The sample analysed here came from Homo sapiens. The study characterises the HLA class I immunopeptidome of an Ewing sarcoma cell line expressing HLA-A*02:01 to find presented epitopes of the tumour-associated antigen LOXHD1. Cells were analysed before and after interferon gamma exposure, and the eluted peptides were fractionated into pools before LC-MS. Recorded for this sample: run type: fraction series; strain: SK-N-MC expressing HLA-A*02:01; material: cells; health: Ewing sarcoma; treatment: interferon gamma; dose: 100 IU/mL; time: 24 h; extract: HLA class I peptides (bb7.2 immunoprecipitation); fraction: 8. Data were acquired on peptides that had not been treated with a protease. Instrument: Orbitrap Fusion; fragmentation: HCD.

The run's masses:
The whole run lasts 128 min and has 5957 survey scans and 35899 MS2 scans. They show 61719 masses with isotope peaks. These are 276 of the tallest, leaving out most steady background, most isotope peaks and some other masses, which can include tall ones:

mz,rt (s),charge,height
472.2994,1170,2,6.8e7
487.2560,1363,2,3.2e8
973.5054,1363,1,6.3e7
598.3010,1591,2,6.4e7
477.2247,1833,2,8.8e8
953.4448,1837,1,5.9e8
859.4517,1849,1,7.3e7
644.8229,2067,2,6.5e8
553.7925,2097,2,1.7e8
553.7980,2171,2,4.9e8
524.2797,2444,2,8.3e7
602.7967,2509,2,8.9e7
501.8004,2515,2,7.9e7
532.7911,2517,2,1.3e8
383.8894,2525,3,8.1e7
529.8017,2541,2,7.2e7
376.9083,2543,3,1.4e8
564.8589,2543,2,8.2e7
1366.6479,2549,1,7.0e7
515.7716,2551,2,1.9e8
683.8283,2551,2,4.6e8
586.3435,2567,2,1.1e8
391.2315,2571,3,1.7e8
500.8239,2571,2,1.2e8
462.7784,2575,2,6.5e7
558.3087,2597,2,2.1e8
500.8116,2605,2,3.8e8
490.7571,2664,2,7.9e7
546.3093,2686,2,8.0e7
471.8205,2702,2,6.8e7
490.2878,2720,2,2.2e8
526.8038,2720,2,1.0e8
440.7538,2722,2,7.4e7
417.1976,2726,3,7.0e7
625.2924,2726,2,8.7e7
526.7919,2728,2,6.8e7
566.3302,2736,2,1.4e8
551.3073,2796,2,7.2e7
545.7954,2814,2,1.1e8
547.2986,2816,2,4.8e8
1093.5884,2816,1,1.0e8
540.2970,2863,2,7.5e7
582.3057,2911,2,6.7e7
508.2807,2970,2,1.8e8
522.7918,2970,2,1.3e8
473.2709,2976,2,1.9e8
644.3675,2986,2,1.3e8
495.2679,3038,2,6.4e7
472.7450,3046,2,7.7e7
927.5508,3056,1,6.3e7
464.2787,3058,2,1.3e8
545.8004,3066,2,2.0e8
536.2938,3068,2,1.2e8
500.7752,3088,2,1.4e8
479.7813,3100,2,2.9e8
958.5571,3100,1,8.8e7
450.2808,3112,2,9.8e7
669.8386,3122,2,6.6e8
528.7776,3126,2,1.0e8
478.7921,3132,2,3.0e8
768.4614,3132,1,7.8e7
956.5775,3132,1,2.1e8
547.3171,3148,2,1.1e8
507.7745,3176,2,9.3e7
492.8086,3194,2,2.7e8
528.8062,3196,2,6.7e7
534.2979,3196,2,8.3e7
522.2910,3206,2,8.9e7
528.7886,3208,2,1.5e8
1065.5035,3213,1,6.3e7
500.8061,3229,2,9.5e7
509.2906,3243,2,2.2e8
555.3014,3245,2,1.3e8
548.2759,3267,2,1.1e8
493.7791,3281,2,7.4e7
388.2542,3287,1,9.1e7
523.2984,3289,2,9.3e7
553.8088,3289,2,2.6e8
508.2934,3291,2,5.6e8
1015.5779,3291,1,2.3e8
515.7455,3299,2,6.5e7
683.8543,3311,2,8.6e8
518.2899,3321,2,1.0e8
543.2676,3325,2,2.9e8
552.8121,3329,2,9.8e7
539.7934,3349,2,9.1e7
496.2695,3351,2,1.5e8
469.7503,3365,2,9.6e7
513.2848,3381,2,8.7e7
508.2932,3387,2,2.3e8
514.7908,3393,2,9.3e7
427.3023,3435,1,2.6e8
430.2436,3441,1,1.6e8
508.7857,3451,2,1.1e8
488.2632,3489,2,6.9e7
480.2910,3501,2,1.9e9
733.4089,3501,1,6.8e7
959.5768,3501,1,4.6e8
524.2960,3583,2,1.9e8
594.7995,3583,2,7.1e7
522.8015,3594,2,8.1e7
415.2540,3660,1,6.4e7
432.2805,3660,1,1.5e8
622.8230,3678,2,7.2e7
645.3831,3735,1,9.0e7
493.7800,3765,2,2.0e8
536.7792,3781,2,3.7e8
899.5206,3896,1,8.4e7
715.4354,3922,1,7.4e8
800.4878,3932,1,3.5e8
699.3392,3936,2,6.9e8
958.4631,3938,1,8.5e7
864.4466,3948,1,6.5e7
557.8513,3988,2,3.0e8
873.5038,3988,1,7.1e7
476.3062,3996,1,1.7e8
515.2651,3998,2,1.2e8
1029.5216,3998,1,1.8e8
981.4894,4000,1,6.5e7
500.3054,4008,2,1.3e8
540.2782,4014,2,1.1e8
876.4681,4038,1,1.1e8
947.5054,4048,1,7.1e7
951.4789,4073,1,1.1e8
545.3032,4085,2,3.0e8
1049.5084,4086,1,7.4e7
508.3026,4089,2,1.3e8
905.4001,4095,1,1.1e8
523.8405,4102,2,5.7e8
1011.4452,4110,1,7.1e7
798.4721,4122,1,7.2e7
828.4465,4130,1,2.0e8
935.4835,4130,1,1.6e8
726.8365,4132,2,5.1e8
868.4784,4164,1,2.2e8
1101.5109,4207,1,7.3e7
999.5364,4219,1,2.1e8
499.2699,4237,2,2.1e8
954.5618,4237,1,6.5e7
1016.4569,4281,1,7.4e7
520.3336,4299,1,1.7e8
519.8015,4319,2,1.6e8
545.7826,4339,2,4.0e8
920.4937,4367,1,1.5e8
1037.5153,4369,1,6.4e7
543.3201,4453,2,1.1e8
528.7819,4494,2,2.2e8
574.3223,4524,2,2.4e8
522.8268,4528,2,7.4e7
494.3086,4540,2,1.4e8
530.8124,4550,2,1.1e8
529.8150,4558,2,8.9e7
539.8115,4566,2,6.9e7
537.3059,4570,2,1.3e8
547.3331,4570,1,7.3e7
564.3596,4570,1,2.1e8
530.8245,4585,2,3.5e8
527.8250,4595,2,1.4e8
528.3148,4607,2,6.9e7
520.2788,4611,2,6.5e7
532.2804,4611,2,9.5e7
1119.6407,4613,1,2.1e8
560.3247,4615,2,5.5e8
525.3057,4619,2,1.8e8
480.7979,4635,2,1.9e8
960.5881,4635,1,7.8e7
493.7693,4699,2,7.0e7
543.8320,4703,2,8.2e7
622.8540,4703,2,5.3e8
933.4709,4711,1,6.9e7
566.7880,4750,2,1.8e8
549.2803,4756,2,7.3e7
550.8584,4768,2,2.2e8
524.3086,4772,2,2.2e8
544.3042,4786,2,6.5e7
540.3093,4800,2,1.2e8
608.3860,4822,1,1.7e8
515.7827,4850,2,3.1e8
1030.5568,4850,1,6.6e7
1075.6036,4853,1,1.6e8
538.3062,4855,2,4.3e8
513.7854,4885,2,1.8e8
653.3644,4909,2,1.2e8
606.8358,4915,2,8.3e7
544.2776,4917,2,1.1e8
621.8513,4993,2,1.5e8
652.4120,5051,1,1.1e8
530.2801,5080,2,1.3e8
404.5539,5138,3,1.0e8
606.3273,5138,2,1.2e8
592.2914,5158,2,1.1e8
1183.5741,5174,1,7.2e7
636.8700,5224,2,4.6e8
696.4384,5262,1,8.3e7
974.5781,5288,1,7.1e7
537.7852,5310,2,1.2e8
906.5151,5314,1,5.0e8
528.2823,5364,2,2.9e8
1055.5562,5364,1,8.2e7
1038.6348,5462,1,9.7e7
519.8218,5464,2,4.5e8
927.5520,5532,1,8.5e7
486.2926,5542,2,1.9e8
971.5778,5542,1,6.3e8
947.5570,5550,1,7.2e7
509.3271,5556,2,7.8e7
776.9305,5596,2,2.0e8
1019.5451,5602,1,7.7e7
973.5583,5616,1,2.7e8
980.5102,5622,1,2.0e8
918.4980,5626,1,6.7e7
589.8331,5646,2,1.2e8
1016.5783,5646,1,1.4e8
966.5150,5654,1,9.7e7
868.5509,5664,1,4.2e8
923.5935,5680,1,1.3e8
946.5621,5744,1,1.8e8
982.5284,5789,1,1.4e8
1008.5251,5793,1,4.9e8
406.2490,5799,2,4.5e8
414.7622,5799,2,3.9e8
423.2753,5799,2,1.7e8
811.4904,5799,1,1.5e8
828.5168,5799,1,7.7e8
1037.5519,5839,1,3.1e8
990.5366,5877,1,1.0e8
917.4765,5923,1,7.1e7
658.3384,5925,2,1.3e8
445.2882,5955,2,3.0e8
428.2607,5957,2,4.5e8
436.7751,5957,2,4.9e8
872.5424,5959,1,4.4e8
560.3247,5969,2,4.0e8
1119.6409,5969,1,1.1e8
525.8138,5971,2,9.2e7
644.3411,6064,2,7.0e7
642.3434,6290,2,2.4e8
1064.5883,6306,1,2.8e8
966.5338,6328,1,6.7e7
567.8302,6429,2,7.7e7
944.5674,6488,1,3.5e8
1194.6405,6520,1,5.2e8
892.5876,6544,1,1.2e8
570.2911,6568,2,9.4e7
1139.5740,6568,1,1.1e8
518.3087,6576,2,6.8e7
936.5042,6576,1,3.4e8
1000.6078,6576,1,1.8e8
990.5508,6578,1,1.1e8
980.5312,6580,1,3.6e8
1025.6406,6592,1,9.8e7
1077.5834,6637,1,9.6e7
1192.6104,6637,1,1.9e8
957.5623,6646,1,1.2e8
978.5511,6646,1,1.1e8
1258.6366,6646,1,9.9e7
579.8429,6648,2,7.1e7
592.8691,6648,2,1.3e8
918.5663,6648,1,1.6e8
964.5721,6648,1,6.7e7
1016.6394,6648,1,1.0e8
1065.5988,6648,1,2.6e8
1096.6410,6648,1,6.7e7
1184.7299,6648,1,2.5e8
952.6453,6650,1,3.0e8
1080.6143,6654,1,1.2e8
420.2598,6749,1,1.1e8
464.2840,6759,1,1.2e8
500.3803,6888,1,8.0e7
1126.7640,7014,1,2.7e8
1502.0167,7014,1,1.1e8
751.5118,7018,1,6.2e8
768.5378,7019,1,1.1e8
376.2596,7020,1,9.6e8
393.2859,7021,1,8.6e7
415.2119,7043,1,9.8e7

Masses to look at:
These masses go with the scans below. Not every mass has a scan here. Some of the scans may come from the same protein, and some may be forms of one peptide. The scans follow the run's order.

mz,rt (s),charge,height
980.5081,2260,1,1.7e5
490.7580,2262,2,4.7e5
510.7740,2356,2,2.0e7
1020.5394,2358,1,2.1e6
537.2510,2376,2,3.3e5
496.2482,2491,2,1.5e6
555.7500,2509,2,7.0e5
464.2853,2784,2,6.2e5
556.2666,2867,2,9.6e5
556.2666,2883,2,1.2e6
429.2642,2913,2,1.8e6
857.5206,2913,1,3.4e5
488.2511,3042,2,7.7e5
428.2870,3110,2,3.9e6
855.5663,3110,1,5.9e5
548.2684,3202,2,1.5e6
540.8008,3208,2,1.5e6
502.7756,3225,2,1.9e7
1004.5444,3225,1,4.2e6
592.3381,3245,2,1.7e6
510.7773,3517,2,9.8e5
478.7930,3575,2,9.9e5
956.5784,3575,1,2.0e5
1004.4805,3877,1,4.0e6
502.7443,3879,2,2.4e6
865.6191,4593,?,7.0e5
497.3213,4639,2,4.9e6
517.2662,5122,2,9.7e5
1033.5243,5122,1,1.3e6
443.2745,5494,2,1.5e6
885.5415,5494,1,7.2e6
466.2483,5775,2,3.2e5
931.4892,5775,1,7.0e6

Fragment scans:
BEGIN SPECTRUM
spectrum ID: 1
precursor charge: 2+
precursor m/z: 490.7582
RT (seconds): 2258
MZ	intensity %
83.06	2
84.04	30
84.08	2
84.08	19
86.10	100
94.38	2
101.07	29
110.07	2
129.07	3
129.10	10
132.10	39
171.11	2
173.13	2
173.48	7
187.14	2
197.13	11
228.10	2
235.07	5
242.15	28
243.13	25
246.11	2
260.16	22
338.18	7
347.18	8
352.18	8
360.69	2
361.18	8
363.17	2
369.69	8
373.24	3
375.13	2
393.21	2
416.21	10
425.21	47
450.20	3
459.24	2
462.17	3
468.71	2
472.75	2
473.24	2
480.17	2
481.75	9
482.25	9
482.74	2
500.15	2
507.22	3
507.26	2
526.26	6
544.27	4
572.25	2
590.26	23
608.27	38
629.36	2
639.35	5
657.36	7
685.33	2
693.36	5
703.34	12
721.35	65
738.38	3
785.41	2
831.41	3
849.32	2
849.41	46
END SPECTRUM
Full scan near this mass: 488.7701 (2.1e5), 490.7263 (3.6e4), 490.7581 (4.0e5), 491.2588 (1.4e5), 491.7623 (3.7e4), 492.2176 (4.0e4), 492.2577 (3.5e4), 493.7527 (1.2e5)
Best candidate: KSM(+15.99)SGTIQL
Probability correct: 99%
Source protein: Vesicle transport protein SEC20 (BNIP1, Q12981)
Annotated peaks: 86.10 is imm. L/I; 721.35 is b7; 425.21 is b8 2+; 849.41 is b8; 132.10 is y1; 608.27 is b6; 84.04 is imm. Q-NH3; 101.07 is imm. Q; 242.15 is y2-H2O; 243.13 is y2-NH3; 590.26 is b6-H2O; 260.16 is y2; 84.08 is imm. K-NH3; 703.34 is b7-H2O; 416.21 is b8-H2O 2+; 481.75 is parent-H2O 2+; 482.25 is parent-NH3 2+; 361.18 is b7 2+; 352.18 is b7-H2O 2+; 657.36 is b7-CH4SO; 693.36 is a7; 235.07 is SM(+15.99) internal; 544.27 is b6-CH4SO; 450.20 is b4; 373.24 is y3; 831.41 is b8-H2O; 507.22 is b5; 363.17 is b3; 785.41 is b8-CH4SO; 246.11 is SGT internal; 228.10 is SGT-H2O internal

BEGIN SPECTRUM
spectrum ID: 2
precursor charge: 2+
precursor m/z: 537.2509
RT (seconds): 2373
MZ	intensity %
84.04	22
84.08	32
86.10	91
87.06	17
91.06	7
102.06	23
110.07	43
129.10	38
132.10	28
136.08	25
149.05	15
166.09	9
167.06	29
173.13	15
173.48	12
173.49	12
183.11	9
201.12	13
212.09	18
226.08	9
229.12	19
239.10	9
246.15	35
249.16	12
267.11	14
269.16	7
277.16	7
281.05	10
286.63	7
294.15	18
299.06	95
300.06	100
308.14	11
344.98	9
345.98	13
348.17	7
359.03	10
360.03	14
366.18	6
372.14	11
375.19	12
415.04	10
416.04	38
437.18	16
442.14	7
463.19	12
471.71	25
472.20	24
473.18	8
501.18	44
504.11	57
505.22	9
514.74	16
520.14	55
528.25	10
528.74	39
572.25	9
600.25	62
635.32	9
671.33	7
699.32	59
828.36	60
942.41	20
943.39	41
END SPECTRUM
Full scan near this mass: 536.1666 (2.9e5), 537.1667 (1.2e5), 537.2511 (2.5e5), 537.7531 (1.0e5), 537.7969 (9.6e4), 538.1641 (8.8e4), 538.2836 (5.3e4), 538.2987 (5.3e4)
Best candidate: SM(+15.99)HEVVENL
Probability correct: 99%
Source protein: Glucocorticoid receptor (NR3C1, P04150)
Annotated peaks: 86.10 is imm. L/I; 600.25 is b5; 828.36 is b7; 699.32 is b6; 501.18 is b4; 110.07 is imm. H; 528.74 is parent-NH3 2+; 246.15 is y2; 132.10 is y1; 471.71 is b8 2+; 102.06 is imm. E; 84.04 is imm. E-H2O; 942.41 is b8; 229.12 is y2-NH3; 87.06 is imm. N; 437.18 is b4-CH4SO; 375.19 is y3; 463.19 is b8-NH3 2+; 372.14 is b3; 308.14 is b3-CH4SO; 528.25 is parent-H2O 2+; 572.25 is a5; 635.32 is b6-CH4SO; 473.18 is a4; 348.17 is HEV-H2O internal; 671.33 is a6; 366.18 is HEV internal

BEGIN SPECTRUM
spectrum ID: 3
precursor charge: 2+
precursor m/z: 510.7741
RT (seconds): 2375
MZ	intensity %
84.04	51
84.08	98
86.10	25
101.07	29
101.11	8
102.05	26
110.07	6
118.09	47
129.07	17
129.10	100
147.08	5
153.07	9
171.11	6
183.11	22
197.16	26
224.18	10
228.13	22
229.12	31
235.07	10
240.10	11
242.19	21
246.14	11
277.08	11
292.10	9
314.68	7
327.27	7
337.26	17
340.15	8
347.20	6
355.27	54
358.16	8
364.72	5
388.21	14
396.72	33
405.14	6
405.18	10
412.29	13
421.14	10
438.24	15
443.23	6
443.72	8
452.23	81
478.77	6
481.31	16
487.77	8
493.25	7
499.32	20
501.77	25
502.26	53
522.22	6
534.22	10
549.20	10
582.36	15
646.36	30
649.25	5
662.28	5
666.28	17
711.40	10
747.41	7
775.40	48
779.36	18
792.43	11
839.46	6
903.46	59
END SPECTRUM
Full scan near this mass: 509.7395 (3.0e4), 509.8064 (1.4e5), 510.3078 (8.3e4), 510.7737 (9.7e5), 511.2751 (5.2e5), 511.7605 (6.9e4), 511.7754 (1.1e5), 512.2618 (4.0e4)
Best candidate: KLLGSM(+15.99)EQV
Probability correct: 99%
Source protein: Integrator complex subunit 4 (INTS4, Q96HW7)
Annotated peaks: 84.08 is imm. K-NH3; 452.23 is b8 2+; 903.46 is b8; 355.27 is b3; 502.26 is parent-NH3 2+; 84.04 is imm. E-H2O; 775.40 is b7; 118.09 is y1; 229.12 is y2-NH3; 646.36 is b6; 101.07 is imm. Q; 102.05 is imm. E; 86.10 is imm. L/I; 501.77 is parent-H2O 2+; 228.13 is y2-H2O; 242.19 is b2; 499.32 is b5; 779.36 is y7; 337.26 is b3-H2O; 666.28 is y6; 481.31 is b5-H2O; 582.36 is b6-CH4SO; 388.21 is b7 2+; 412.29 is b4; 246.14 is y2; 277.08 is M(+15.99)E internal; 224.18 is b2-H2O; 405.18 is LGSM(+15.99) internal; 711.40 is b7-CH4SO; 421.14 is GSM(+15.99)E internal; 235.07 is SM(+15.99) internal; 292.10 is GSM(+15.99) internal; 101.11 is a1; 358.16 is y3-NH3; 443.72 is b8-NH3 2+; 747.41 is a7; 327.27 is a3; 314.68 is b6-H2O 2+; 443.23 is b8-H2O 2+; 478.77 is parent-CH4SO 2+; 522.22 is y4; 839.46 is b8-CH4SO; 171.11 is LG internal; 405.14 is M(+15.99)EQ internal; 649.25 is y6-NH3

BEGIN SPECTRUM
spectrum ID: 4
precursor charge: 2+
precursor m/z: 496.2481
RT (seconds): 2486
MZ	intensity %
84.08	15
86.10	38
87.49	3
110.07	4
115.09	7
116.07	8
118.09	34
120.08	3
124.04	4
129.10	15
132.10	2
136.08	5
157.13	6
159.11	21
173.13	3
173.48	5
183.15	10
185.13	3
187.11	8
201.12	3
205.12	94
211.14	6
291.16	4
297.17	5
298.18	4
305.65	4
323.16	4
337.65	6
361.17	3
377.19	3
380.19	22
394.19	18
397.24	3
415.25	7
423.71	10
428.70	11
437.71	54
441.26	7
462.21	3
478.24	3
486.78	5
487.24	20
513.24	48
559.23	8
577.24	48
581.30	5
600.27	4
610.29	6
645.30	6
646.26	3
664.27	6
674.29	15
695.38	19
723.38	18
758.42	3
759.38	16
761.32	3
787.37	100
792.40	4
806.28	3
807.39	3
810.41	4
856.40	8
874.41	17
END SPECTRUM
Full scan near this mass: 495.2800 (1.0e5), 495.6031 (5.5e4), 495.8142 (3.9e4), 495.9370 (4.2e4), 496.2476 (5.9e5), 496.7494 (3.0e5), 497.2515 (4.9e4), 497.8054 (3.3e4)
Best candidate: GM(+15.99)RTDPLSV
Probability correct: 99%
Source protein: Mesoderm induction early response protein 2 (MIER2, Q8N344)
Annotated peaks: 787.37 is b7; 205.12 is y2; 437.71 is b8 2+; 513.24 is b5-CH4SO; 577.24 is b5; 86.10 is imm. L/I; 118.09 is y1; 487.24 is parent-H2O 2+; 723.38 is b7-CH4SO; 394.19 is b7 2+; 874.41 is b8; 759.38 is a7; 674.29 is b6; 428.70 is b8-H2O 2+; 183.15 is PL-CO internal; 856.40 is b8-H2O; 187.11 is y2-H2O; 559.23 is b5-H2O; 415.25 is y4; 610.29 is b6-CH4SO; 337.65 is b6 2+; 211.14 is PL internal; 297.17 is b3-CH4SO; 298.18 is PLS internal; 810.41 is b8-CH4SO; 201.12 is LS internal; 397.24 is y4-H2O; 462.21 is b4; 361.17 is b3; 173.13 is LS-CO internal

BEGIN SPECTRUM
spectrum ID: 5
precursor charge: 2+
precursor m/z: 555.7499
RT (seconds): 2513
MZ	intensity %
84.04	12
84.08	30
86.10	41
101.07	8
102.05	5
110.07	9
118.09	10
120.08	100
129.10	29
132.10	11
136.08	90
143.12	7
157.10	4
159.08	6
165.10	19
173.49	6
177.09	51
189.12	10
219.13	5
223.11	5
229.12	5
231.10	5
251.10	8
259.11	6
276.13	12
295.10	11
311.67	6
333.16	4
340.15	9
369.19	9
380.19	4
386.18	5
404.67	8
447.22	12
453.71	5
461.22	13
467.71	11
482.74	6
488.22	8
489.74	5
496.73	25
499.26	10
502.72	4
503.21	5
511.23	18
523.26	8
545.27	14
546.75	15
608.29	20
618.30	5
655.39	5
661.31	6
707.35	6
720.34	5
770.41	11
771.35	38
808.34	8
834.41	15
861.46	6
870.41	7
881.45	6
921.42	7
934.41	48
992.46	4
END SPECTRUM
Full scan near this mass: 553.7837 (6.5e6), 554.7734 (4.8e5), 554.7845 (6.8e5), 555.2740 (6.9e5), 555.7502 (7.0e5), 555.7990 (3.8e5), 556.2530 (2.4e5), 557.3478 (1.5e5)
Best candidate: KM(+15.99)GQFYYSA
Probability correct: 99%
Source protein: Intraflagellar transport protein 56 (IFT56, A0AVF1)
Annotated peaks: 120.08 is imm. F; 136.08 is imm. Y; 177.09 is y2; 934.41 is b7; 771.35 is b6; 84.08 is imm. K-NH3; 608.29 is b5; 511.23 is b8 2+; 546.75 is parent-H2O 2+; 461.22 is b4; 84.04 is imm. Q-NH3; 276.13 is b2; 467.71 is b7 2+; 340.15 is y3; 101.07 is imm. Q; 251.10 is YS internal; 870.41 is b7-CH4SO; 707.35 is b6-CH4SO; 159.08 is y2-H2O; 259.11 is b2-NH3; 386.18 is b6 2+; 503.21 is y4; 223.11 is YS-CO internal; 333.16 is b3; 502.72 is b8-NH3 2+

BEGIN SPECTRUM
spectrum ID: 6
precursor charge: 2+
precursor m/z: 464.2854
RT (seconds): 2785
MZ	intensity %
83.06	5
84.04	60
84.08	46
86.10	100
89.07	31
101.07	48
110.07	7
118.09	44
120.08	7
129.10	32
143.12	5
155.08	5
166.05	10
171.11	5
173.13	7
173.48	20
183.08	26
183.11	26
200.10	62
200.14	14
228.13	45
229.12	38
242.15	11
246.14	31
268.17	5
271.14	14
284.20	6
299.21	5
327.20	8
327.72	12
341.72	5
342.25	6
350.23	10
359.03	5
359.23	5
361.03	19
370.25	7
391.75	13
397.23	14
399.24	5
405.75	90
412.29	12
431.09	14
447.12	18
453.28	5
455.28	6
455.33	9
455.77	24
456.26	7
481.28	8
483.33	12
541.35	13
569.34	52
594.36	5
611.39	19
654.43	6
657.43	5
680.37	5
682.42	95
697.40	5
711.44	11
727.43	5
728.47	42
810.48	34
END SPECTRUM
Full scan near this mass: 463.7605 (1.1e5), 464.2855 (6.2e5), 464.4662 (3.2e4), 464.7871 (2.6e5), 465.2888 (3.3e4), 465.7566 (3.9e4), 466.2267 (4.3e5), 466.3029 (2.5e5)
Best candidate: AQAKGLIQV
Probability correct: 99%
Source protein: DNA-binding protein SATB1 (SATB1, Q01826)
Annotated peaks: 86.10 is imm. L/I; 682.42 is b7; 405.75 is b8 2+; 200.10 is b2; 84.04 is imm. Q-NH3; 569.34 is b6; 101.07 is imm. Q; 84.08 is imm. K-NH3; 228.13 is y2-H2O; 118.09 is y1; 728.47 is y7; 229.12 is y2-NH3; 810.48 is b8; 246.14 is y2; 183.08 is b2-NH3; 455.77 is parent-NH3 2+; 397.23 is b8-NH3 2+; 271.14 is b3; 200.14 is AK internal; 541.35 is a6; 412.29 is KGLI internal; 242.15 is IQ internal; 711.44 is y7-NH3; 370.25 is AKGL internal; 456.26 is b5; 654.43 is a7; 455.28 is parent-H2O 2+; 284.20 is GLI internal; 171.11 is GL internal; 399.24 is b4; 657.43 is y6; 359.23 is y3; 143.12 is GL-CO internal; 341.72 is b7 2+; 299.21 is KGL internal

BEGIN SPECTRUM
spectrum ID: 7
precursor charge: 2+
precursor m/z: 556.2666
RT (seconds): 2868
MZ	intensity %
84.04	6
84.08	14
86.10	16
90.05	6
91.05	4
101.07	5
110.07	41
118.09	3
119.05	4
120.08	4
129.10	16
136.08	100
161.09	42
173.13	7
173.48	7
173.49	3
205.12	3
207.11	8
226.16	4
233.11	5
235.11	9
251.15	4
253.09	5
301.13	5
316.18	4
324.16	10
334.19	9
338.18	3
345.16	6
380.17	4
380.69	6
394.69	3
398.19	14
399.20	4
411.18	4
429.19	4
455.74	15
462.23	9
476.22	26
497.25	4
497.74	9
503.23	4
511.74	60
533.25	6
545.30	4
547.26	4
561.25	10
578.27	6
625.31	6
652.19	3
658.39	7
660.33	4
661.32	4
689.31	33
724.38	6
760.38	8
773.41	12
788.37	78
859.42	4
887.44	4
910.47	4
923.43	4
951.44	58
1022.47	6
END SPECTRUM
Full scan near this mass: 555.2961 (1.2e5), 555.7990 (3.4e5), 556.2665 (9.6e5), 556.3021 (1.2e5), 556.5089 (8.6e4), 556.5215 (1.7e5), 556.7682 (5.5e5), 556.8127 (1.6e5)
Best candidate: M(+15.99)LHYQVYAA
Probability correct: 99%
Source protein: Disheveled-associated activator of morphogenesis 2 (DAAM2, Q86T65)
Annotated peaks: 136.08 is imm. Y; 788.37 is b6; 511.74 is b8 2+; 951.44 is b7; 161.09 is y2; 110.07 is imm. H; 689.31 is b5; 476.22 is b7 2+; 86.10 is imm. L/I; 398.19 is b3; 324.16 is y3; 561.25 is b4; 235.11 is YA internal; 334.19 is b3-CH4SO; 760.38 is a6; 207.11 is YA-CO internal; 1022.47 is b8; 90.05 is y1; 724.38 is b6-CH4SO; 533.25 is a4; 625.31 is b5-CH4SO; 84.04 is imm. Q-NH3; 345.16 is b5 2+; 301.13 is HY internal; 101.07 is imm. Q; 547.26 is parent-H2O 2+; 429.19 is HYQ internal; 497.25 is b4-CH4SO; 503.23 is b8-NH3 2+; 380.17 is b3-H2O; 887.44 is b7-CH4SO; 251.15 is LH internal; 394.69 is b6 2+

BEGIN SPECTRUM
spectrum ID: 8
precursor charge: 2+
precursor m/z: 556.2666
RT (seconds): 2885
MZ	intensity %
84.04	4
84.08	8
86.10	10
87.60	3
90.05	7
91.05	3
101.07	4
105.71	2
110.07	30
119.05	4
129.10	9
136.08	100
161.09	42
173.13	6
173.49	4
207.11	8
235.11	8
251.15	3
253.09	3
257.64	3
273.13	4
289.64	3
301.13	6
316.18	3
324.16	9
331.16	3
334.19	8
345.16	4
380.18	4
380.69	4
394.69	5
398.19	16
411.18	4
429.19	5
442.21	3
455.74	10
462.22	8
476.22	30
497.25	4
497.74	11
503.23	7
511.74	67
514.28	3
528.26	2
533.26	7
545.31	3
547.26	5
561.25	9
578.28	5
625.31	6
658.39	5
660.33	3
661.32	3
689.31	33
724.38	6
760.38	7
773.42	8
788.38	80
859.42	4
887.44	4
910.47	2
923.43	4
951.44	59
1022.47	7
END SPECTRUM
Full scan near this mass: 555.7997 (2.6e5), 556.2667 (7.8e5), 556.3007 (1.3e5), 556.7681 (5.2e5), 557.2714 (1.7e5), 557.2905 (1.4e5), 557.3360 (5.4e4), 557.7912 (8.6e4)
Same precursor as scan 7 and at about the same time. Recurring here: scan 7's b6 2+, b7, b7 2+, b8, b8 2+, y1, y2 and y3.
Best candidate: M(+15.99)LHYQVYAA
Probability correct: 99%
Source protein: Disheveled-associated activator of morphogenesis 2 (DAAM2, Q86T65)
Annotated peaks: 136.08 is imm. Y; 788.38 is b6; 511.74 is b8 2+; 951.44 is b7; 161.09 is y2; 689.31 is b5; 110.07 is imm. H; 476.22 is b7 2+; 398.19 is b3; 86.10 is imm. L/I; 324.16 is y3; 561.25 is b4; 235.11 is YA internal; 334.19 is b3-CH4SO; 207.11 is YA-CO internal; 760.38 is a6; 90.05 is y1; 503.23 is b8-NH3 2+; 1022.47 is b8; 533.26 is a4; 625.31 is b5-CH4SO; 301.13 is HY internal; 724.38 is b6-CH4SO; 429.19 is HYQ internal; 394.69 is b6 2+; 547.26 is parent-H2O 2+; 345.16 is b5 2+; 273.13 is HY-CO internal; 497.25 is b4-CH4SO; 101.07 is imm. Q; 84.04 is imm. Q-NH3; 380.18 is b3-H2O; 887.44 is b7-CH4SO; 661.32 is a5; 251.15 is LH internal; 528.26 is HYQV internal

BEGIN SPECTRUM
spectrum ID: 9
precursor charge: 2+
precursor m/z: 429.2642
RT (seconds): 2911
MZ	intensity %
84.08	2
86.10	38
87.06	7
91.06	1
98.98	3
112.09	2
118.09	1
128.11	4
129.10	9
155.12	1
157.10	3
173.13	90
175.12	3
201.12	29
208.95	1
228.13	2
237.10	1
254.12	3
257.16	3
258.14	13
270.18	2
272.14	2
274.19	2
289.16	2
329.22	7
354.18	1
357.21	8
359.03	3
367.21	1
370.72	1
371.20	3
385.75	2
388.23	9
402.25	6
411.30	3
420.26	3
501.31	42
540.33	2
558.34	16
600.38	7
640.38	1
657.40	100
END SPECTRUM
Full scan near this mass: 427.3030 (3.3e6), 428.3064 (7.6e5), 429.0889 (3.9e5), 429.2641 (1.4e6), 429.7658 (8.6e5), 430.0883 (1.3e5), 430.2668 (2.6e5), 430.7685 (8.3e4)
Best candidate: SLGVINRV
Probability correct: 98%
Source protein: Phosphatidylinositol-3,5-bisphosphate 3-phosphatase MTMR2 (MTMR2, Q13614)
Annotated peaks: 657.40 is y6; 173.13 is a2; 501.31 is y4; 86.10 is imm. L/I; 201.12 is b2; 258.14 is b3; 129.10 is GV-CO internal; 388.23 is y3; 357.21 is b4; 600.38 is y5; 329.22 is a4; 87.06 is imm. N; 420.26 is parent-H2O 2+; 257.16 is y2-NH3; 371.20 is y3-NH3; 157.10 is GV internal; 228.13 is IN internal; 274.19 is y2; 112.09 is imm. R-NH3; 385.75 is y7 2+; 270.18 is LGV internal; 640.38 is y6-NH3; 370.72 is b7 2+; 118.09 is y1

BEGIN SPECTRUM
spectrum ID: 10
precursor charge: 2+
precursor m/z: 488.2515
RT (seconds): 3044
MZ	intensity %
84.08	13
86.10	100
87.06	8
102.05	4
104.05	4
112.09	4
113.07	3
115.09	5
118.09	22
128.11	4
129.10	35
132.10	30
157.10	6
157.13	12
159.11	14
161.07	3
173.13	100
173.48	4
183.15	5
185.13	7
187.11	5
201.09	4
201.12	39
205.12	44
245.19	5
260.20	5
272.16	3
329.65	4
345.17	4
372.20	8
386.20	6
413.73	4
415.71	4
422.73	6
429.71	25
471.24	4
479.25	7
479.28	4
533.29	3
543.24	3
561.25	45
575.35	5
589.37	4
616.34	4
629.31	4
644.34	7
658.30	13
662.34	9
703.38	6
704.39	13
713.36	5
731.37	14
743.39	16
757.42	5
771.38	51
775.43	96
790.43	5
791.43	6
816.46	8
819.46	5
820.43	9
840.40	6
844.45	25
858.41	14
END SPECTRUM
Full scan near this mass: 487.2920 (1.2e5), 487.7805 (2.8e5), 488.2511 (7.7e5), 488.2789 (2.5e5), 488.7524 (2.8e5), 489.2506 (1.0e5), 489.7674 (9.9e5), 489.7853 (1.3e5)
Relative to scan 4, this peptide measures about 15.99 Da lighter. Recurring here: scan 4's y1 and y2. Shifted by that mass, divided by the ion's charge: that scan's b3 to 345.17, b5 to 561.25, b6 to 658.30, b6 2+ to 329.65, b7 to 771.38.
Best candidate: GMRTDPLSV
Probability correct: 98%
Source protein: Mesoderm induction early response protein 2 (MIER2, Q8N344)
Annotated peaks: 86.10 is imm. L/I; 771.38 is b7; 561.25 is b5; 205.12 is y2; 429.71 is b8 2+; 118.09 is y1; 743.39 is a7; 858.41 is b8; 658.30 is b6; 479.25 is parent-H2O 2+; 386.20 is b7 2+; 840.40 is b8-H2O; 187.11 is y2-H2O; 345.17 is b3; 112.09 is imm. R-NH3; 104.05 is imm. M; 329.65 is b6 2+; 543.24 is b5-H2O; 161.07 is a2

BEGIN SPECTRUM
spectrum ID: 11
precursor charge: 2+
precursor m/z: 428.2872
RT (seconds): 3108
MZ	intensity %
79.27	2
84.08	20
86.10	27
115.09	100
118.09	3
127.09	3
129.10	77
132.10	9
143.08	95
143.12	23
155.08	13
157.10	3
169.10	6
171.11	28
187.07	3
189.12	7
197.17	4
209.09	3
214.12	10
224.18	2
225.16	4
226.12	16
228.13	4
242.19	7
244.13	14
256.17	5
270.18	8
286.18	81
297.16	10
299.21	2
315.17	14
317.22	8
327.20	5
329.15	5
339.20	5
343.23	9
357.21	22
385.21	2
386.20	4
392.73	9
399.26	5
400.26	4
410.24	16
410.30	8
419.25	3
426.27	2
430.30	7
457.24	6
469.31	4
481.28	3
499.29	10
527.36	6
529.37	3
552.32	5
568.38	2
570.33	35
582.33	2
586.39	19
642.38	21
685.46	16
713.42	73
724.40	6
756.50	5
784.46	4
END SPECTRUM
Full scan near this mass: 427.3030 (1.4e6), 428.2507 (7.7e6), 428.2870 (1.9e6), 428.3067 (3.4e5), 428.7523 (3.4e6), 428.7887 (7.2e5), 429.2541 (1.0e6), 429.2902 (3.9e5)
Best candidate: VAVGVIKAV
Probability correct: 99%
Source protein: Elongation factor 1-alpha 1 (EEF1A1, P68104) (or a close relative)
Annotated peaks: 171.11 is b2; 86.10 is imm. L/I; 143.12 is a2; 84.08 is imm. K-NH3; 586.39 is y6; 685.46 is y7; 343.23 is y7 2+; 270.18 is b3; 317.22 is y3; 242.19 is a3; 189.12 is y2; 430.30 is y4; 327.20 is b4; 756.50 is y8; 118.09 is y1; 529.37 is y5; 426.27 is b5; 299.21 is y3-H2O

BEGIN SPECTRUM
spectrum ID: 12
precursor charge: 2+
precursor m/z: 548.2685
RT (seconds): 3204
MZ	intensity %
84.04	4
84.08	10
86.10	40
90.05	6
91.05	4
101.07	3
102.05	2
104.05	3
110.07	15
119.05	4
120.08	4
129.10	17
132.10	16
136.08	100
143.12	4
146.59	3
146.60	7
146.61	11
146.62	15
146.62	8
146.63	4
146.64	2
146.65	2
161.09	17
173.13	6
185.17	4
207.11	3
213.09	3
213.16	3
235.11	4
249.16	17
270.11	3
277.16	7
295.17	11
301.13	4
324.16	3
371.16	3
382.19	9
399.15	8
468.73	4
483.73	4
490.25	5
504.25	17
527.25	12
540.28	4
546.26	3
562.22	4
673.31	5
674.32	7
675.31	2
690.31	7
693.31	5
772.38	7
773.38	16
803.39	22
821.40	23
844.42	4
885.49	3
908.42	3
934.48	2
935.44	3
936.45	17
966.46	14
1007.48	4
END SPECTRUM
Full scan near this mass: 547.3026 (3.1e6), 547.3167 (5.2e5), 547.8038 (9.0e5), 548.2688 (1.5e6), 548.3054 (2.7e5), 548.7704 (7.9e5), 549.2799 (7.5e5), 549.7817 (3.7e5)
Relative to scan 7, the neutral mass is about 16.00 Da lighter. The peaks in common include that scan's y1, y2 and y3. Shifted by that mass: scan 7's b3 to 382.19, b5 to 673.31, b6 to 772.38, b7 to 935.44.
Best candidate: MLHYQVYAA
Probability correct: 98%
Source protein: Disheveled-associated activator of morphogenesis 2 (DAAM2, Q86T65)
Annotated peaks: 136.08 is imm. Y; 86.10 is imm. L/I; 161.09 is y2; 110.07 is imm. H; 527.25 is b4-H2O; 382.19 is b3; 772.38 is b6; 90.05 is y1; 673.31 is b5; 84.04 is imm. Q-NH3; 104.05 is imm. M; 324.16 is y3; 101.07 is imm. Q; 935.44 is b7

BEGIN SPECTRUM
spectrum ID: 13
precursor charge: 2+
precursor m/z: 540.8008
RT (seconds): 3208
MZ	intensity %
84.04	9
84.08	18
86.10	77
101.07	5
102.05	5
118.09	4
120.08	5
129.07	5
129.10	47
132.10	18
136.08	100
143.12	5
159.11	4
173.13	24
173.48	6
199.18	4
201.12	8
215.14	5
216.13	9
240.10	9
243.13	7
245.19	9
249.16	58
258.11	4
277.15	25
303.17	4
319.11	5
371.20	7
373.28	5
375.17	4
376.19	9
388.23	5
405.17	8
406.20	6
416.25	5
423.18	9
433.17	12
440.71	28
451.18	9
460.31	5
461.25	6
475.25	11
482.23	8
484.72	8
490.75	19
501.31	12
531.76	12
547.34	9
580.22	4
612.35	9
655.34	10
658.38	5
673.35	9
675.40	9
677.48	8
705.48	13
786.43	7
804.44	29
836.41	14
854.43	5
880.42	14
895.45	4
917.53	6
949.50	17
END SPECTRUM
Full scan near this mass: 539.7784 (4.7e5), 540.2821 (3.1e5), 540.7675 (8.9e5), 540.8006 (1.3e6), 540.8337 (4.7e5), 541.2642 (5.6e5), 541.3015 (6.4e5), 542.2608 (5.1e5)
Best candidate: YLEQSSKLL
Probability correct: 99%
Source protein: Cleavage stimulation factor subunit 3 (CSTF3, Q12996)
Annotated peaks: 136.08 is imm. Y; 86.10 is imm. L/I; 249.16 is a2; 804.44 is y7; 277.15 is b2; 132.10 is y1; 84.08 is imm. K-NH3; 949.50 is b8; 836.41 is b7; 475.25 is b8 2+; 216.13 is SK internal; 240.10 is EQ-H2O internal; 547.34 is y5; 675.40 is y6; 84.04 is imm. E-H2O; 245.19 is y2; 786.43 is y7-H2O; 243.13 is LE internal; 406.20 is b3; 917.53 is y8; 102.05 is imm. E; 373.28 is y3; 215.14 is LE-CO internal; 416.25 is SSKL internal; 658.38 is y6-NH3; 101.07 is imm. Q; 460.31 is y4; 303.17 is SSK internal; 258.11 is EQ internal

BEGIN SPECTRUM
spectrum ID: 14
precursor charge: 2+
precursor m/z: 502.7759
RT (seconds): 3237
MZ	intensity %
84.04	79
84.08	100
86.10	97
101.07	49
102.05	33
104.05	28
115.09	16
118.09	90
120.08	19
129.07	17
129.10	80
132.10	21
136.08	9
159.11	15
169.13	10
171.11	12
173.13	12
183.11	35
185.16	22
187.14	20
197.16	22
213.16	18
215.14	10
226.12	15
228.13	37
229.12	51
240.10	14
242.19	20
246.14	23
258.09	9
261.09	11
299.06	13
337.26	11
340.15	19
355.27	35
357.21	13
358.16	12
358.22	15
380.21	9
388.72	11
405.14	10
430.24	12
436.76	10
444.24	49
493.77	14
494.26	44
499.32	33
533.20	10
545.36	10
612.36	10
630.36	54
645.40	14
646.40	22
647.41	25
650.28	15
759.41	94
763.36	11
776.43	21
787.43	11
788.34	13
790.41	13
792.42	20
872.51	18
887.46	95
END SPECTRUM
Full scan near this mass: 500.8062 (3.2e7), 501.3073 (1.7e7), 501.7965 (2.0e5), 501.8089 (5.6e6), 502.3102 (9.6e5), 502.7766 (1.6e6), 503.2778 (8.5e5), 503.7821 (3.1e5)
Compared with scan 3, the neutral mass is about 16.00 Da lighter. Shared peaks include scan 3's b2, b3, b5, y1 and y2. Moved by the same mass, divided by the ion's charge: that scan's b6 to 630.36, b7 to 759.41, b7 2+ to 380.21, b8 to 887.46, b8 2+ to 444.24.
Best candidate: KLLGSMEQV
Probability correct: 99%
Source protein: Integrator complex subunit 4 (INTS4, Q96HW7)
Annotated peaks: 84.08 is imm. K-NH3; 86.10 is imm. L/I; 887.46 is b8; 759.41 is b7; 118.09 is y1; 84.04 is imm. E-H2O; 630.36 is b6; 229.12 is y2-NH3; 444.24 is b8 2+; 101.07 is imm. Q; 494.26 is parent-NH3 2+; 228.13 is y2-H2O; 355.27 is b3; 499.32 is b5; 102.05 is imm. E; 104.05 is imm. M; 246.14 is y2; 242.19 is b2; 650.28 is y6; 493.77 is parent-H2O 2+; 358.16 is y3-NH3; 171.11 is LG internal; 763.36 is y7; 337.26 is b3-H2O; 261.09 is ME internal; 612.36 is b6-H2O; 405.14 is GSME internal; 380.21 is b7 2+

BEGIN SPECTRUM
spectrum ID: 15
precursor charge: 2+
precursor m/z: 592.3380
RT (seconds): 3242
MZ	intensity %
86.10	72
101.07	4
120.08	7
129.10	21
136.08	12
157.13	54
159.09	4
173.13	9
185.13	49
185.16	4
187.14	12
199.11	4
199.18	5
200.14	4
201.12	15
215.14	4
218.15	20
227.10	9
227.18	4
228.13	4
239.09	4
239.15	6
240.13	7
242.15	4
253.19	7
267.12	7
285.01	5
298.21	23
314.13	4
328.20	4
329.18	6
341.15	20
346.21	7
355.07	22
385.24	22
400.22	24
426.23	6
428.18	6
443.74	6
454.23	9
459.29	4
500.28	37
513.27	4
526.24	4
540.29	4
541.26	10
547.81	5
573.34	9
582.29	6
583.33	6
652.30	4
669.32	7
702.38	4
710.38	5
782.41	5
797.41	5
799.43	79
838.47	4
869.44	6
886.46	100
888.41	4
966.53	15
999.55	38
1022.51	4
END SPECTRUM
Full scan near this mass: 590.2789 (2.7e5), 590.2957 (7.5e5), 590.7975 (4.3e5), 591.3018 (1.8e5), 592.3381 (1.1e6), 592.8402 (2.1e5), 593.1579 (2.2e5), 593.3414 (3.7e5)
Best candidate: ALISPENLQKA
Probability correct: 99%
Source protein: WD repeat-containing protein 7 (WDR7, Q9Y4E6)
Annotated peaks: 886.46 is y8; 799.43 is y7; 86.10 is imm. L/I; 157.13 is a2; 185.13 is b2; 999.55 is y9; 500.28 is y9 2+; 400.22 is y7 2+; 298.21 is b3; 385.24 is b4; 341.15 is PEN internal; 218.15 is y2; 201.12 is y2-NH3; 966.53 is b9; 454.23 is PENL internal; 573.34 is y5; 227.10 is PE internal; 346.21 is y3; 443.74 is y8 2+; 329.18 is y3-NH3; 583.33 is parent-H2O 2+; 428.18 is SPEN internal; 582.29 is PENLQ internal; 869.44 is y8-NH3; 782.41 is y7-NH3; 710.38 is PENLQK internal; 547.81 is b10 2+; 199.18 is LI-CO internal; 314.13 is SPE internal; 459.29 is y4; 242.15 is LQ internal; 101.07 is imm. Q; 228.13 is NL internal; 200.14 is y2-H2O; 702.38 is y6; 199.11 is PE-CO internal; 227.18 is LI internal; 328.20 is y3-H2O; 838.47 is b8

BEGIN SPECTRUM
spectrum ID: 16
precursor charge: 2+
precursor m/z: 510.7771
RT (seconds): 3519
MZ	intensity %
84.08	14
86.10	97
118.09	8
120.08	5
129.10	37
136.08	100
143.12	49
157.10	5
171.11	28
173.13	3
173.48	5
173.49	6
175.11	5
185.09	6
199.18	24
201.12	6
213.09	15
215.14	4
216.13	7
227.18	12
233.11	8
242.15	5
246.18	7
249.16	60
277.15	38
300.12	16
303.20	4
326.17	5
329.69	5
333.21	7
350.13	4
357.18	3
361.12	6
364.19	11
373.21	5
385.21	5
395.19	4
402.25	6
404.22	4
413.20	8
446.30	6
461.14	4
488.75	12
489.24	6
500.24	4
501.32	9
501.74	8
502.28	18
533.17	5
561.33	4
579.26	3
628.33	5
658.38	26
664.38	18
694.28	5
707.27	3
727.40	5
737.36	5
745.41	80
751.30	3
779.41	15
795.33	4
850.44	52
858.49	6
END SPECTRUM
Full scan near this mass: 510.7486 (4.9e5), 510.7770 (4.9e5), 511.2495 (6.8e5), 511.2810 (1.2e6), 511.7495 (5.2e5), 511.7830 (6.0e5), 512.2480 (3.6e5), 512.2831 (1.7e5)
Best candidate: AVADYVRNI
Probability correct: 99%
Source protein: Constitutive coactivator of PPAR-gamma-like protein 1 (FAM120A, Q9NZB2)
Annotated peaks: 136.08 is imm. Y; 86.10 is imm. L/I; 850.44 is y7; 143.12 is a2; 171.11 is b2; 664.38 is y5; 779.41 is y6; 501.32 is y4; 402.25 is y3; 242.15 is b3; 350.13 is ADY internal; 357.18 is b4
Looks chimeric with: YLSPDLSKV, 2+, precursor 511.28. Ions: 118.09 is y1; 246.18 is y2; 277.15 is b2; 333.21 is y3; 364.19 is b3; 446.30 is y4; 561.33 is y5; 658.38 is y6; 745.41 is y7; 858.49 is y8

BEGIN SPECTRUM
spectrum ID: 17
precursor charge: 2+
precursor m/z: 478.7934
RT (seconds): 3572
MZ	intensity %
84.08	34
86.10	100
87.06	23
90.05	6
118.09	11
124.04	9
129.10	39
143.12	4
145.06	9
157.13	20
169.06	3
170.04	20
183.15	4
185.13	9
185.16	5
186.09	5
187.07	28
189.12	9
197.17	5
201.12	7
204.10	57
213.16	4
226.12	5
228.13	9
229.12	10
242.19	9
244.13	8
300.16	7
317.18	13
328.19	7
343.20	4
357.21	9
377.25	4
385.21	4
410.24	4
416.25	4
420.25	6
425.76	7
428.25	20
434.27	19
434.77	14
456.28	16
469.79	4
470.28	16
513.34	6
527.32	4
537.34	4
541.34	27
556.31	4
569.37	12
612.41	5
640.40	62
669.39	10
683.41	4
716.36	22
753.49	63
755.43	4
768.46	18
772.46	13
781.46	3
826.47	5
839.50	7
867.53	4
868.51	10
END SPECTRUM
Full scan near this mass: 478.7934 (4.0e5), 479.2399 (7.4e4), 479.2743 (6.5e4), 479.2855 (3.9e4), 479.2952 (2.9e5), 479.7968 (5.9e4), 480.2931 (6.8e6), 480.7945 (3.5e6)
Best candidate: ALKDIVINA
Probability correct: 99%
Source protein: Aminoacyl tRNA synthase complex-interacting multifunctional protein 2 (AIMP2, Q13155)
Annotated peaks: 86.10 is imm. L/I; 753.49 is b7; 640.40 is b6; 204.10 is y2; 84.08 is imm. K-NH3; 187.07 is y2-NH3; 541.34 is b5; 87.06 is imm. N; 428.25 is b4; 157.13 is a2; 434.27 is b8 2+; 456.28 is KDIV internal; 470.28 is parent-NH3 2+; 434.77 is y8-NH3 2+; 317.18 is y3; 772.46 is y7; 868.51 is y8-NH3; 229.12 is DI internal; 228.13 is IN internal; 185.13 is b2; 242.19 is LK internal; 357.21 is LKD internal; 244.13 is KD internal; 328.19 is DIV internal; 300.16 is y3-NH3; 425.76 is b8-NH3 2+; 201.12 is DI-CO internal; 90.05 is y1; 513.34 is a5; 612.41 is a6; 186.09 is y2-H2O; 185.16 is IV-CO internal; 867.53 is b8; 755.43 is y7-NH3; 410.24 is b4-H2O; 377.25 is b7 2+; 213.16 is IV internal; 416.25 is y4; 469.79 is parent-H2O 2+

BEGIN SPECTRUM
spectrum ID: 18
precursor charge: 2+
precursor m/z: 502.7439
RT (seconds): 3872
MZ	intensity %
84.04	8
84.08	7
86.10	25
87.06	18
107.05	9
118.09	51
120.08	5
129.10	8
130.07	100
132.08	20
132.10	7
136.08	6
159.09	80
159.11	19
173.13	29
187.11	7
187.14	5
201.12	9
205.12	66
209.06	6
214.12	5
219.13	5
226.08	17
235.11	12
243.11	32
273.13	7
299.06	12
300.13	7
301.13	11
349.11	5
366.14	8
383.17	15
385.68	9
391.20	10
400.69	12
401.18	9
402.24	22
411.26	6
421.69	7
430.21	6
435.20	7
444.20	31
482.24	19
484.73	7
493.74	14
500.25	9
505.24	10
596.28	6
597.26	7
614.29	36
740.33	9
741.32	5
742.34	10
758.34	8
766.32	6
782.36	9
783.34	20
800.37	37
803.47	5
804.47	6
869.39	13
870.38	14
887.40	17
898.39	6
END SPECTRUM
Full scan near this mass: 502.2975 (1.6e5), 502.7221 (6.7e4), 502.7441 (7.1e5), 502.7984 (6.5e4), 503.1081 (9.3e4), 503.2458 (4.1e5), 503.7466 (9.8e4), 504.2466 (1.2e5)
Best candidate: NQGTVNWSV
Probability correct: 98%
Source protein: Importin subunit alpha-1 (KPNA2, P52292)
Annotated peaks: 159.09 is imm. W; 205.12 is y2; 118.09 is y1; 800.37 is b7; 614.29 is b6; 243.11 is b2; 173.13 is TV-CO internal; 783.34 is b7-NH3; 482.24 is b5-H2O; 87.06 is a1; 226.08 is b2-NH3; 887.40 is b8; 383.17 is b4-H2O; 493.74 is parent-H2O 2+; 870.38 is b8-NH3; 869.39 is b8-H2O; 301.13 is NW internal; 391.20 is y3; 505.24 is y4; 201.12 is TV internal; 401.18 is b4; 500.25 is b5; 782.36 is b7-H2O; 84.04 is imm. Q-NH3; 597.26 is b6-NH3; 273.13 is NW-CO internal; 187.11 is y2-H2O; 300.13 is b3; 596.28 is b6-H2O; 214.12 is VN internal

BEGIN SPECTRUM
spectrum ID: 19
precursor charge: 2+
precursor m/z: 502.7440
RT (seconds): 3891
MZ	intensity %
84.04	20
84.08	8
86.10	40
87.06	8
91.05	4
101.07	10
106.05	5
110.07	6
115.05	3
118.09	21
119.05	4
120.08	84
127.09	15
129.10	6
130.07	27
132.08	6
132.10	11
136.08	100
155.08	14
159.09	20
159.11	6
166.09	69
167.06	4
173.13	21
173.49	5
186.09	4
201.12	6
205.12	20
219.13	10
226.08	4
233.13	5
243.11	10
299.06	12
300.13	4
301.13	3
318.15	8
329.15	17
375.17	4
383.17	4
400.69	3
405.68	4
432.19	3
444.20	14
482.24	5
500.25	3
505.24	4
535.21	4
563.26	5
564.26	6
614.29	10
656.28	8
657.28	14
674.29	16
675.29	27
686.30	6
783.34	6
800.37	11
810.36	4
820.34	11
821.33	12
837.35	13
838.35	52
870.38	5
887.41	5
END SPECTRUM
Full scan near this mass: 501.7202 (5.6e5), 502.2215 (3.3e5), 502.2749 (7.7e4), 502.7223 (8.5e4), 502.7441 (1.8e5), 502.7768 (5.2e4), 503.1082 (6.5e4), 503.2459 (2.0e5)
The same precursor as scan 18 and at about the same time. Recurring here: that scan's b3, b5, b6, b7, b8, y1, y2 and y4.
Best candidate: NQGTVNWSV
Probability correct: 99%
Source protein: Importin subunit alpha-1 (KPNA2, P52292)
Annotated peaks: 118.09 is y1; 159.09 is imm. W; 84.04 is imm. Q-NH3; 205.12 is y2; 800.37 is b7; 614.29 is b6; 101.07 is imm. Q; 243.11 is b2; 87.06 is a1; 783.34 is b7-NH3; 887.41 is b8; 482.24 is b5-H2O; 870.38 is b8-NH3; 226.08 is b2-NH3; 383.17 is b4-H2O; 505.24 is y4; 300.13 is b3; 500.25 is b5
Looks chimeric with: GPYGGGGQYF, 2+, precursor 501.72. Ions: 155.08 is b2; 166.09 is y1; 318.15 is b3; 329.15 is y2; 375.17 is b4; 432.19 is b5; 674.29 is b8; 837.35 is b9

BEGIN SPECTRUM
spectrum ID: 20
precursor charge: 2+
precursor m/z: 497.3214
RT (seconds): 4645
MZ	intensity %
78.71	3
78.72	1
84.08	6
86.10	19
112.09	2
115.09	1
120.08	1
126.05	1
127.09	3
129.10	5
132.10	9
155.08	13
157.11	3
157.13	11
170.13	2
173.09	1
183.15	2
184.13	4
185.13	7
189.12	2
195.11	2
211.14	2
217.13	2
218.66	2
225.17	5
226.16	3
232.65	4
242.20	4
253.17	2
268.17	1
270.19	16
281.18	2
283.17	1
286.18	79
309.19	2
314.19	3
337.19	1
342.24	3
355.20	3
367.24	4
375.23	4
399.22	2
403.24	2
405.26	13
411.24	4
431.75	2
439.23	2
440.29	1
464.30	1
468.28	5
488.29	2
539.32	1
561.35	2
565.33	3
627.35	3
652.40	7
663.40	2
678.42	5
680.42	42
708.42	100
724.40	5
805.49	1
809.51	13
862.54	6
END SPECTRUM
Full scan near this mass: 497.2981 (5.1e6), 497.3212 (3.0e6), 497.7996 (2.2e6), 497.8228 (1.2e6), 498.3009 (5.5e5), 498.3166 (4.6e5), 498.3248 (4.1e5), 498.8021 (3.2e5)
Best candidate: ALPKELPLI
Probability correct: 65%
Not ruled out: none of these (prob. 35%)
Source protein: Mesoderm induction early response protein 2 (MIER2, Q8N344), if the peptide is right
Annotated peaks: 86.10 is imm. L/I; 405.26 is y7 2+; 809.51 is y7; 157.13 is a2; 132.10 is y1; 652.40 is b6; 185.13 is b2; 862.54 is b8; 84.08 is imm. K-NH3; 375.23 is b7 2+; 342.24 is y3; 539.32 is b5
Looks chimeric with: RLPPPFPGL, 2+, precursor 497.30. Ions: 189.12 is y2; 270.19 is b2; 286.18 is y3; 367.24 is b3; 464.30 is b4; 561.35 is b5; 627.35 is y6; 708.42 is b6; 724.40 is y7

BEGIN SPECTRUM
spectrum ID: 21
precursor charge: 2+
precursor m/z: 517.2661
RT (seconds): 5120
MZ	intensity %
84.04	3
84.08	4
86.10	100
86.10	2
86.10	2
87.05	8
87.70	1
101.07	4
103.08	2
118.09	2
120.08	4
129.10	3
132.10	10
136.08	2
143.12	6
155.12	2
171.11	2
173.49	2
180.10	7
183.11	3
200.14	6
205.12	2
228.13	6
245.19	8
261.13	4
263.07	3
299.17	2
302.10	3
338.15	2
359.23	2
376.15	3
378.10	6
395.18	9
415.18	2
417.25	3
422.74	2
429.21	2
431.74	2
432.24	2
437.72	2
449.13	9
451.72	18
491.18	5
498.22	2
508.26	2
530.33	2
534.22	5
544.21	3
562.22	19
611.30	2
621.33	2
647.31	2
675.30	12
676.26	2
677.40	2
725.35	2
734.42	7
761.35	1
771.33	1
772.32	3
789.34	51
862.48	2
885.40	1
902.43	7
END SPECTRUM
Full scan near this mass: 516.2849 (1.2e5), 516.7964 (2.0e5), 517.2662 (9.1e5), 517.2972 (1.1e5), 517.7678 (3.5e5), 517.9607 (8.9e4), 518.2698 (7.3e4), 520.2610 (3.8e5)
Best candidate: IM(+15.99)DDAINIL
Probability correct: 99%
Source protein: Integrator complex subunit 4 (INTS4, Q96HW7)
Annotated peaks: 86.10 is imm. L/I; 789.34 is b7; 562.22 is b5; 675.30 is b6; 132.10 is y1; 449.13 is M(+15.99)DDA internal; 87.05 is imm. N; 245.19 is y2; 902.43 is b8; 200.14 is IN-CO internal; 378.10 is M(+15.99)DD internal; 228.13 is IN internal; 491.18 is b4; 534.22 is a5; 261.13 is b2; 772.32 is b7-NH3; 263.07 is M(+15.99)D internal; 302.10 is DDA internal; 376.15 is b3; 544.21 is b5-H2O; 415.18 is DDAI internal; 647.31 is a6; 359.23 is y3; 299.17 is AIN internal; 725.35 is b7-CH4SO; 498.22 is b5-CH4SO; 611.30 is b6-CH4SO; 508.26 is parent-H2O 2+; 885.40 is b8-NH3; 771.33 is b7-H2O; 761.35 is a7

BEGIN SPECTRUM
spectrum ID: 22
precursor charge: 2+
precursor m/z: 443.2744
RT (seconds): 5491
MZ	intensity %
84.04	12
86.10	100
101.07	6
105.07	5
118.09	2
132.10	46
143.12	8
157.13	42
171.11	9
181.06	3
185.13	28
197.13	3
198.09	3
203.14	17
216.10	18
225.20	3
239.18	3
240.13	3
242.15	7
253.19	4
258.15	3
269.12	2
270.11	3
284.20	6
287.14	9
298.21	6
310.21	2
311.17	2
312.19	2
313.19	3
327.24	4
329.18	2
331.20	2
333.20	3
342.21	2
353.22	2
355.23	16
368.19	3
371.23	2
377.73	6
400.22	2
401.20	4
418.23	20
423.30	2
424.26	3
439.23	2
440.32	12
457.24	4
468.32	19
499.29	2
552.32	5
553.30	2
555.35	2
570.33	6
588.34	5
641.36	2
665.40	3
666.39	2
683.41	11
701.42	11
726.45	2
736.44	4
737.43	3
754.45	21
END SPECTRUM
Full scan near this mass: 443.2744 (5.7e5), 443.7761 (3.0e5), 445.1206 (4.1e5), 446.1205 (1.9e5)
Best candidate: ALLGLSQAL
Probability correct: 99%
Source protein: Stimulator of interferon genes protein (STING1, Q86WV6)
Annotated peaks: 86.10 is imm. L/I; 132.10 is y1; 157.13 is a2; 185.13 is b2; 754.45 is b8; 418.23 is y4; 468.32 is b5; 216.10 is SQ internal; 203.14 is y2; 355.23 is b4; 84.04 is imm. Q-NH3; 440.32 is a5; 701.42 is y7; 683.41 is b7; 171.11 is LG internal; 287.14 is SQA internal; 143.12 is LG-CO internal; 570.33 is y6-H2O; 101.07 is imm. Q; 284.20 is LLG internal; 298.21 is b3; 588.34 is y6; 327.24 is a4; 401.20 is y4-NH3; 736.44 is b8-H2O; 313.19 is y3-H2O; 737.43 is b8-NH3; 198.09 is SQ-H2O internal; 665.40 is b7-H2O; 258.15 is GLS internal; 240.13 is GLS-H2O internal; 555.35 is b6; 269.12 is SQA-H2O internal; 311.17 is LSQ-H2O internal; 726.45 is a8; 329.18 is LSQ internal; 331.20 is y3; 400.22 is y4-H2O; 371.23 is LGLS internal

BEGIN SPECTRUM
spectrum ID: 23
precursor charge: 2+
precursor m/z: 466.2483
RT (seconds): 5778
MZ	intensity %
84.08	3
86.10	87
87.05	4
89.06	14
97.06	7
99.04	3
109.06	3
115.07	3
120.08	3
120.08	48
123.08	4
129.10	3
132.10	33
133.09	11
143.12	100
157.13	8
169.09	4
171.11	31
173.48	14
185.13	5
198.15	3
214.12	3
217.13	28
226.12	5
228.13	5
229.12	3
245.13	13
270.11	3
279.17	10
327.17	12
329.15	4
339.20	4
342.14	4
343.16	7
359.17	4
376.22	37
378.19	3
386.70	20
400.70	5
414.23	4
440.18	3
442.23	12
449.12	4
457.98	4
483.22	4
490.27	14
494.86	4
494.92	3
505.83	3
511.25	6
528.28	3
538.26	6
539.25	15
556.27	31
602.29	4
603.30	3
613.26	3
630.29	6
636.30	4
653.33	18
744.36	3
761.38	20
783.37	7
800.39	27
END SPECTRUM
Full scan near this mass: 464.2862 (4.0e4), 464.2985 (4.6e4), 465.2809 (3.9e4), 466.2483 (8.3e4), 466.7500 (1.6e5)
Best candidate: GIGDVNPFL
Probability correct: 99%
Source protein: Mesoderm induction early response protein 2 (MIER2, Q8N344)
Annotated peaks: 143.12 is a2; 86.10 is imm. L/I; 120.08 is imm. F; 376.22 is y3; 132.10 is y1; 556.27 is b6; 171.11 is b2; 217.13 is PF-CO internal; 800.39 is b8; 761.38 is y7; 653.33 is b7; 539.25 is b6-NH3; 490.27 is y4; 245.13 is PF internal; 442.23 is b5; 279.17 is y2; 783.37 is b8-NH3; 343.16 is b4; 538.26 is b6-H2O; 228.13 is b3; 636.30 is b7-NH3; 329.15 is DVN internal; 414.23 is a5; 359.17 is NPF internal; 87.05 is imm. N; 528.28 is a6; 744.36 is y7-NH3; 214.12 is VN internal

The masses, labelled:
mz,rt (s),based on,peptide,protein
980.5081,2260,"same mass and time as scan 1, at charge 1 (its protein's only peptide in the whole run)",KSM(+15.99)SGTIQL,BNIP1 (rests on one peptide)
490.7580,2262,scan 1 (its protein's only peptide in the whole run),KSM(+15.99)SGTIQL,BNIP1 (rests on one peptide)
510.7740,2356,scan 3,KLLGSM(+15.99)EQV,INTS4
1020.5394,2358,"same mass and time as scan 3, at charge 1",KLLGSM(+15.99)EQV,INTS4
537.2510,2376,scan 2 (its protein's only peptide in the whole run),SM(+15.99)HEVVENL,NR3C1 (rests on one peptide)
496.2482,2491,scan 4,GM(+15.99)RTDPLSV,MIER2
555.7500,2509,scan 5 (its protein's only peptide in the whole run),KM(+15.99)GQFYYSA,IFT56 (rests on one peptide)
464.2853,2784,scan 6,AQAKGLIQV,SATB1
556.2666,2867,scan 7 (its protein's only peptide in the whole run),M(+15.99)LHYQVYAA,DAAM2 (rests on one peptide)
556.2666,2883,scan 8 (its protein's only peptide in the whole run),M(+15.99)LHYQVYAA,DAAM2 (rests on one peptide)
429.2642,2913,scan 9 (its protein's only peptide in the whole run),SLGVINRV,MTMR2 (rests on one peptide)
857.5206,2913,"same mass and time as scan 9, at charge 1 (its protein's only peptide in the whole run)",SLGVINRV,MTMR2 (rests on one peptide)
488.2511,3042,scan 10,GMRTDPLSV,MIER2
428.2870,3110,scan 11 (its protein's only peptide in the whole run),VAVGVIKAV,EEF1A1 (or a close relative) (rests on one peptide)
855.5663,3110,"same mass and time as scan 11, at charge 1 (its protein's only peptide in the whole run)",VAVGVIKAV,EEF1A1 (or a close relative) (rests on one peptide)
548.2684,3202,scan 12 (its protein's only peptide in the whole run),MLHYQVYAA,DAAM2 (rests on one peptide)
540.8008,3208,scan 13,YLEQSSKLL,CSTF3
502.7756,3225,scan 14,KLLGSMEQV,INTS4
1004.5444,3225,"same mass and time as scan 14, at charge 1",KLLGSMEQV,INTS4
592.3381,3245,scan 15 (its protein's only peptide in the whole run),ALISPENLQKA,WDR7 (rests on one peptide)
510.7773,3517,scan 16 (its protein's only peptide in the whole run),AVADYVRNI,FAM120A (rests on one peptide)
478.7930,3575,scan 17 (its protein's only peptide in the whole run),ALKDIVINA,AIMP2 (rests on one peptide)
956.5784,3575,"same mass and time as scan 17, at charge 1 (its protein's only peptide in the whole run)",ALKDIVINA,AIMP2 (rests on one peptide)
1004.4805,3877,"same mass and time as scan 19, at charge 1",NQGTVNWSV,KPNA2
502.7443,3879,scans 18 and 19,NQGTVNWSV,KPNA2
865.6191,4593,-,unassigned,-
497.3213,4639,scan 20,ALPKELPLI (uncertain),"MIER2, if the peptide is right"
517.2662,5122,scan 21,IM(+15.99)DDAINIL,INTS4
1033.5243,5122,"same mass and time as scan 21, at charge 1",IM(+15.99)DDAINIL,INTS4
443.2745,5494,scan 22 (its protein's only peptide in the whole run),ALLGLSQAL,STING1 (rests on one peptide)
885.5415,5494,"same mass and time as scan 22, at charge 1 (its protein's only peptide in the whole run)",ALLGLSQAL,STING1 (rests on one peptide)
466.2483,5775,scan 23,GIGDVNPFL,MIER2
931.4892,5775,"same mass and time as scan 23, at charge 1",GIGDVNPFL,MIER2

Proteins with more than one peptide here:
- Scans 3, 14 and 21: 2 peptides of Integrator complex subunit 4 (INTS4, Q96HW7). These scans cover residues 110-118 and 304-312 of its 963 residues.
- Scans 4, 10 and 23: 2 peptides of Mesoderm induction early response protein 2 (MIER2, Q8N344). These scans cover residues 396-404 and 513-521 of its 545 residues. Scan 20 may belong here too.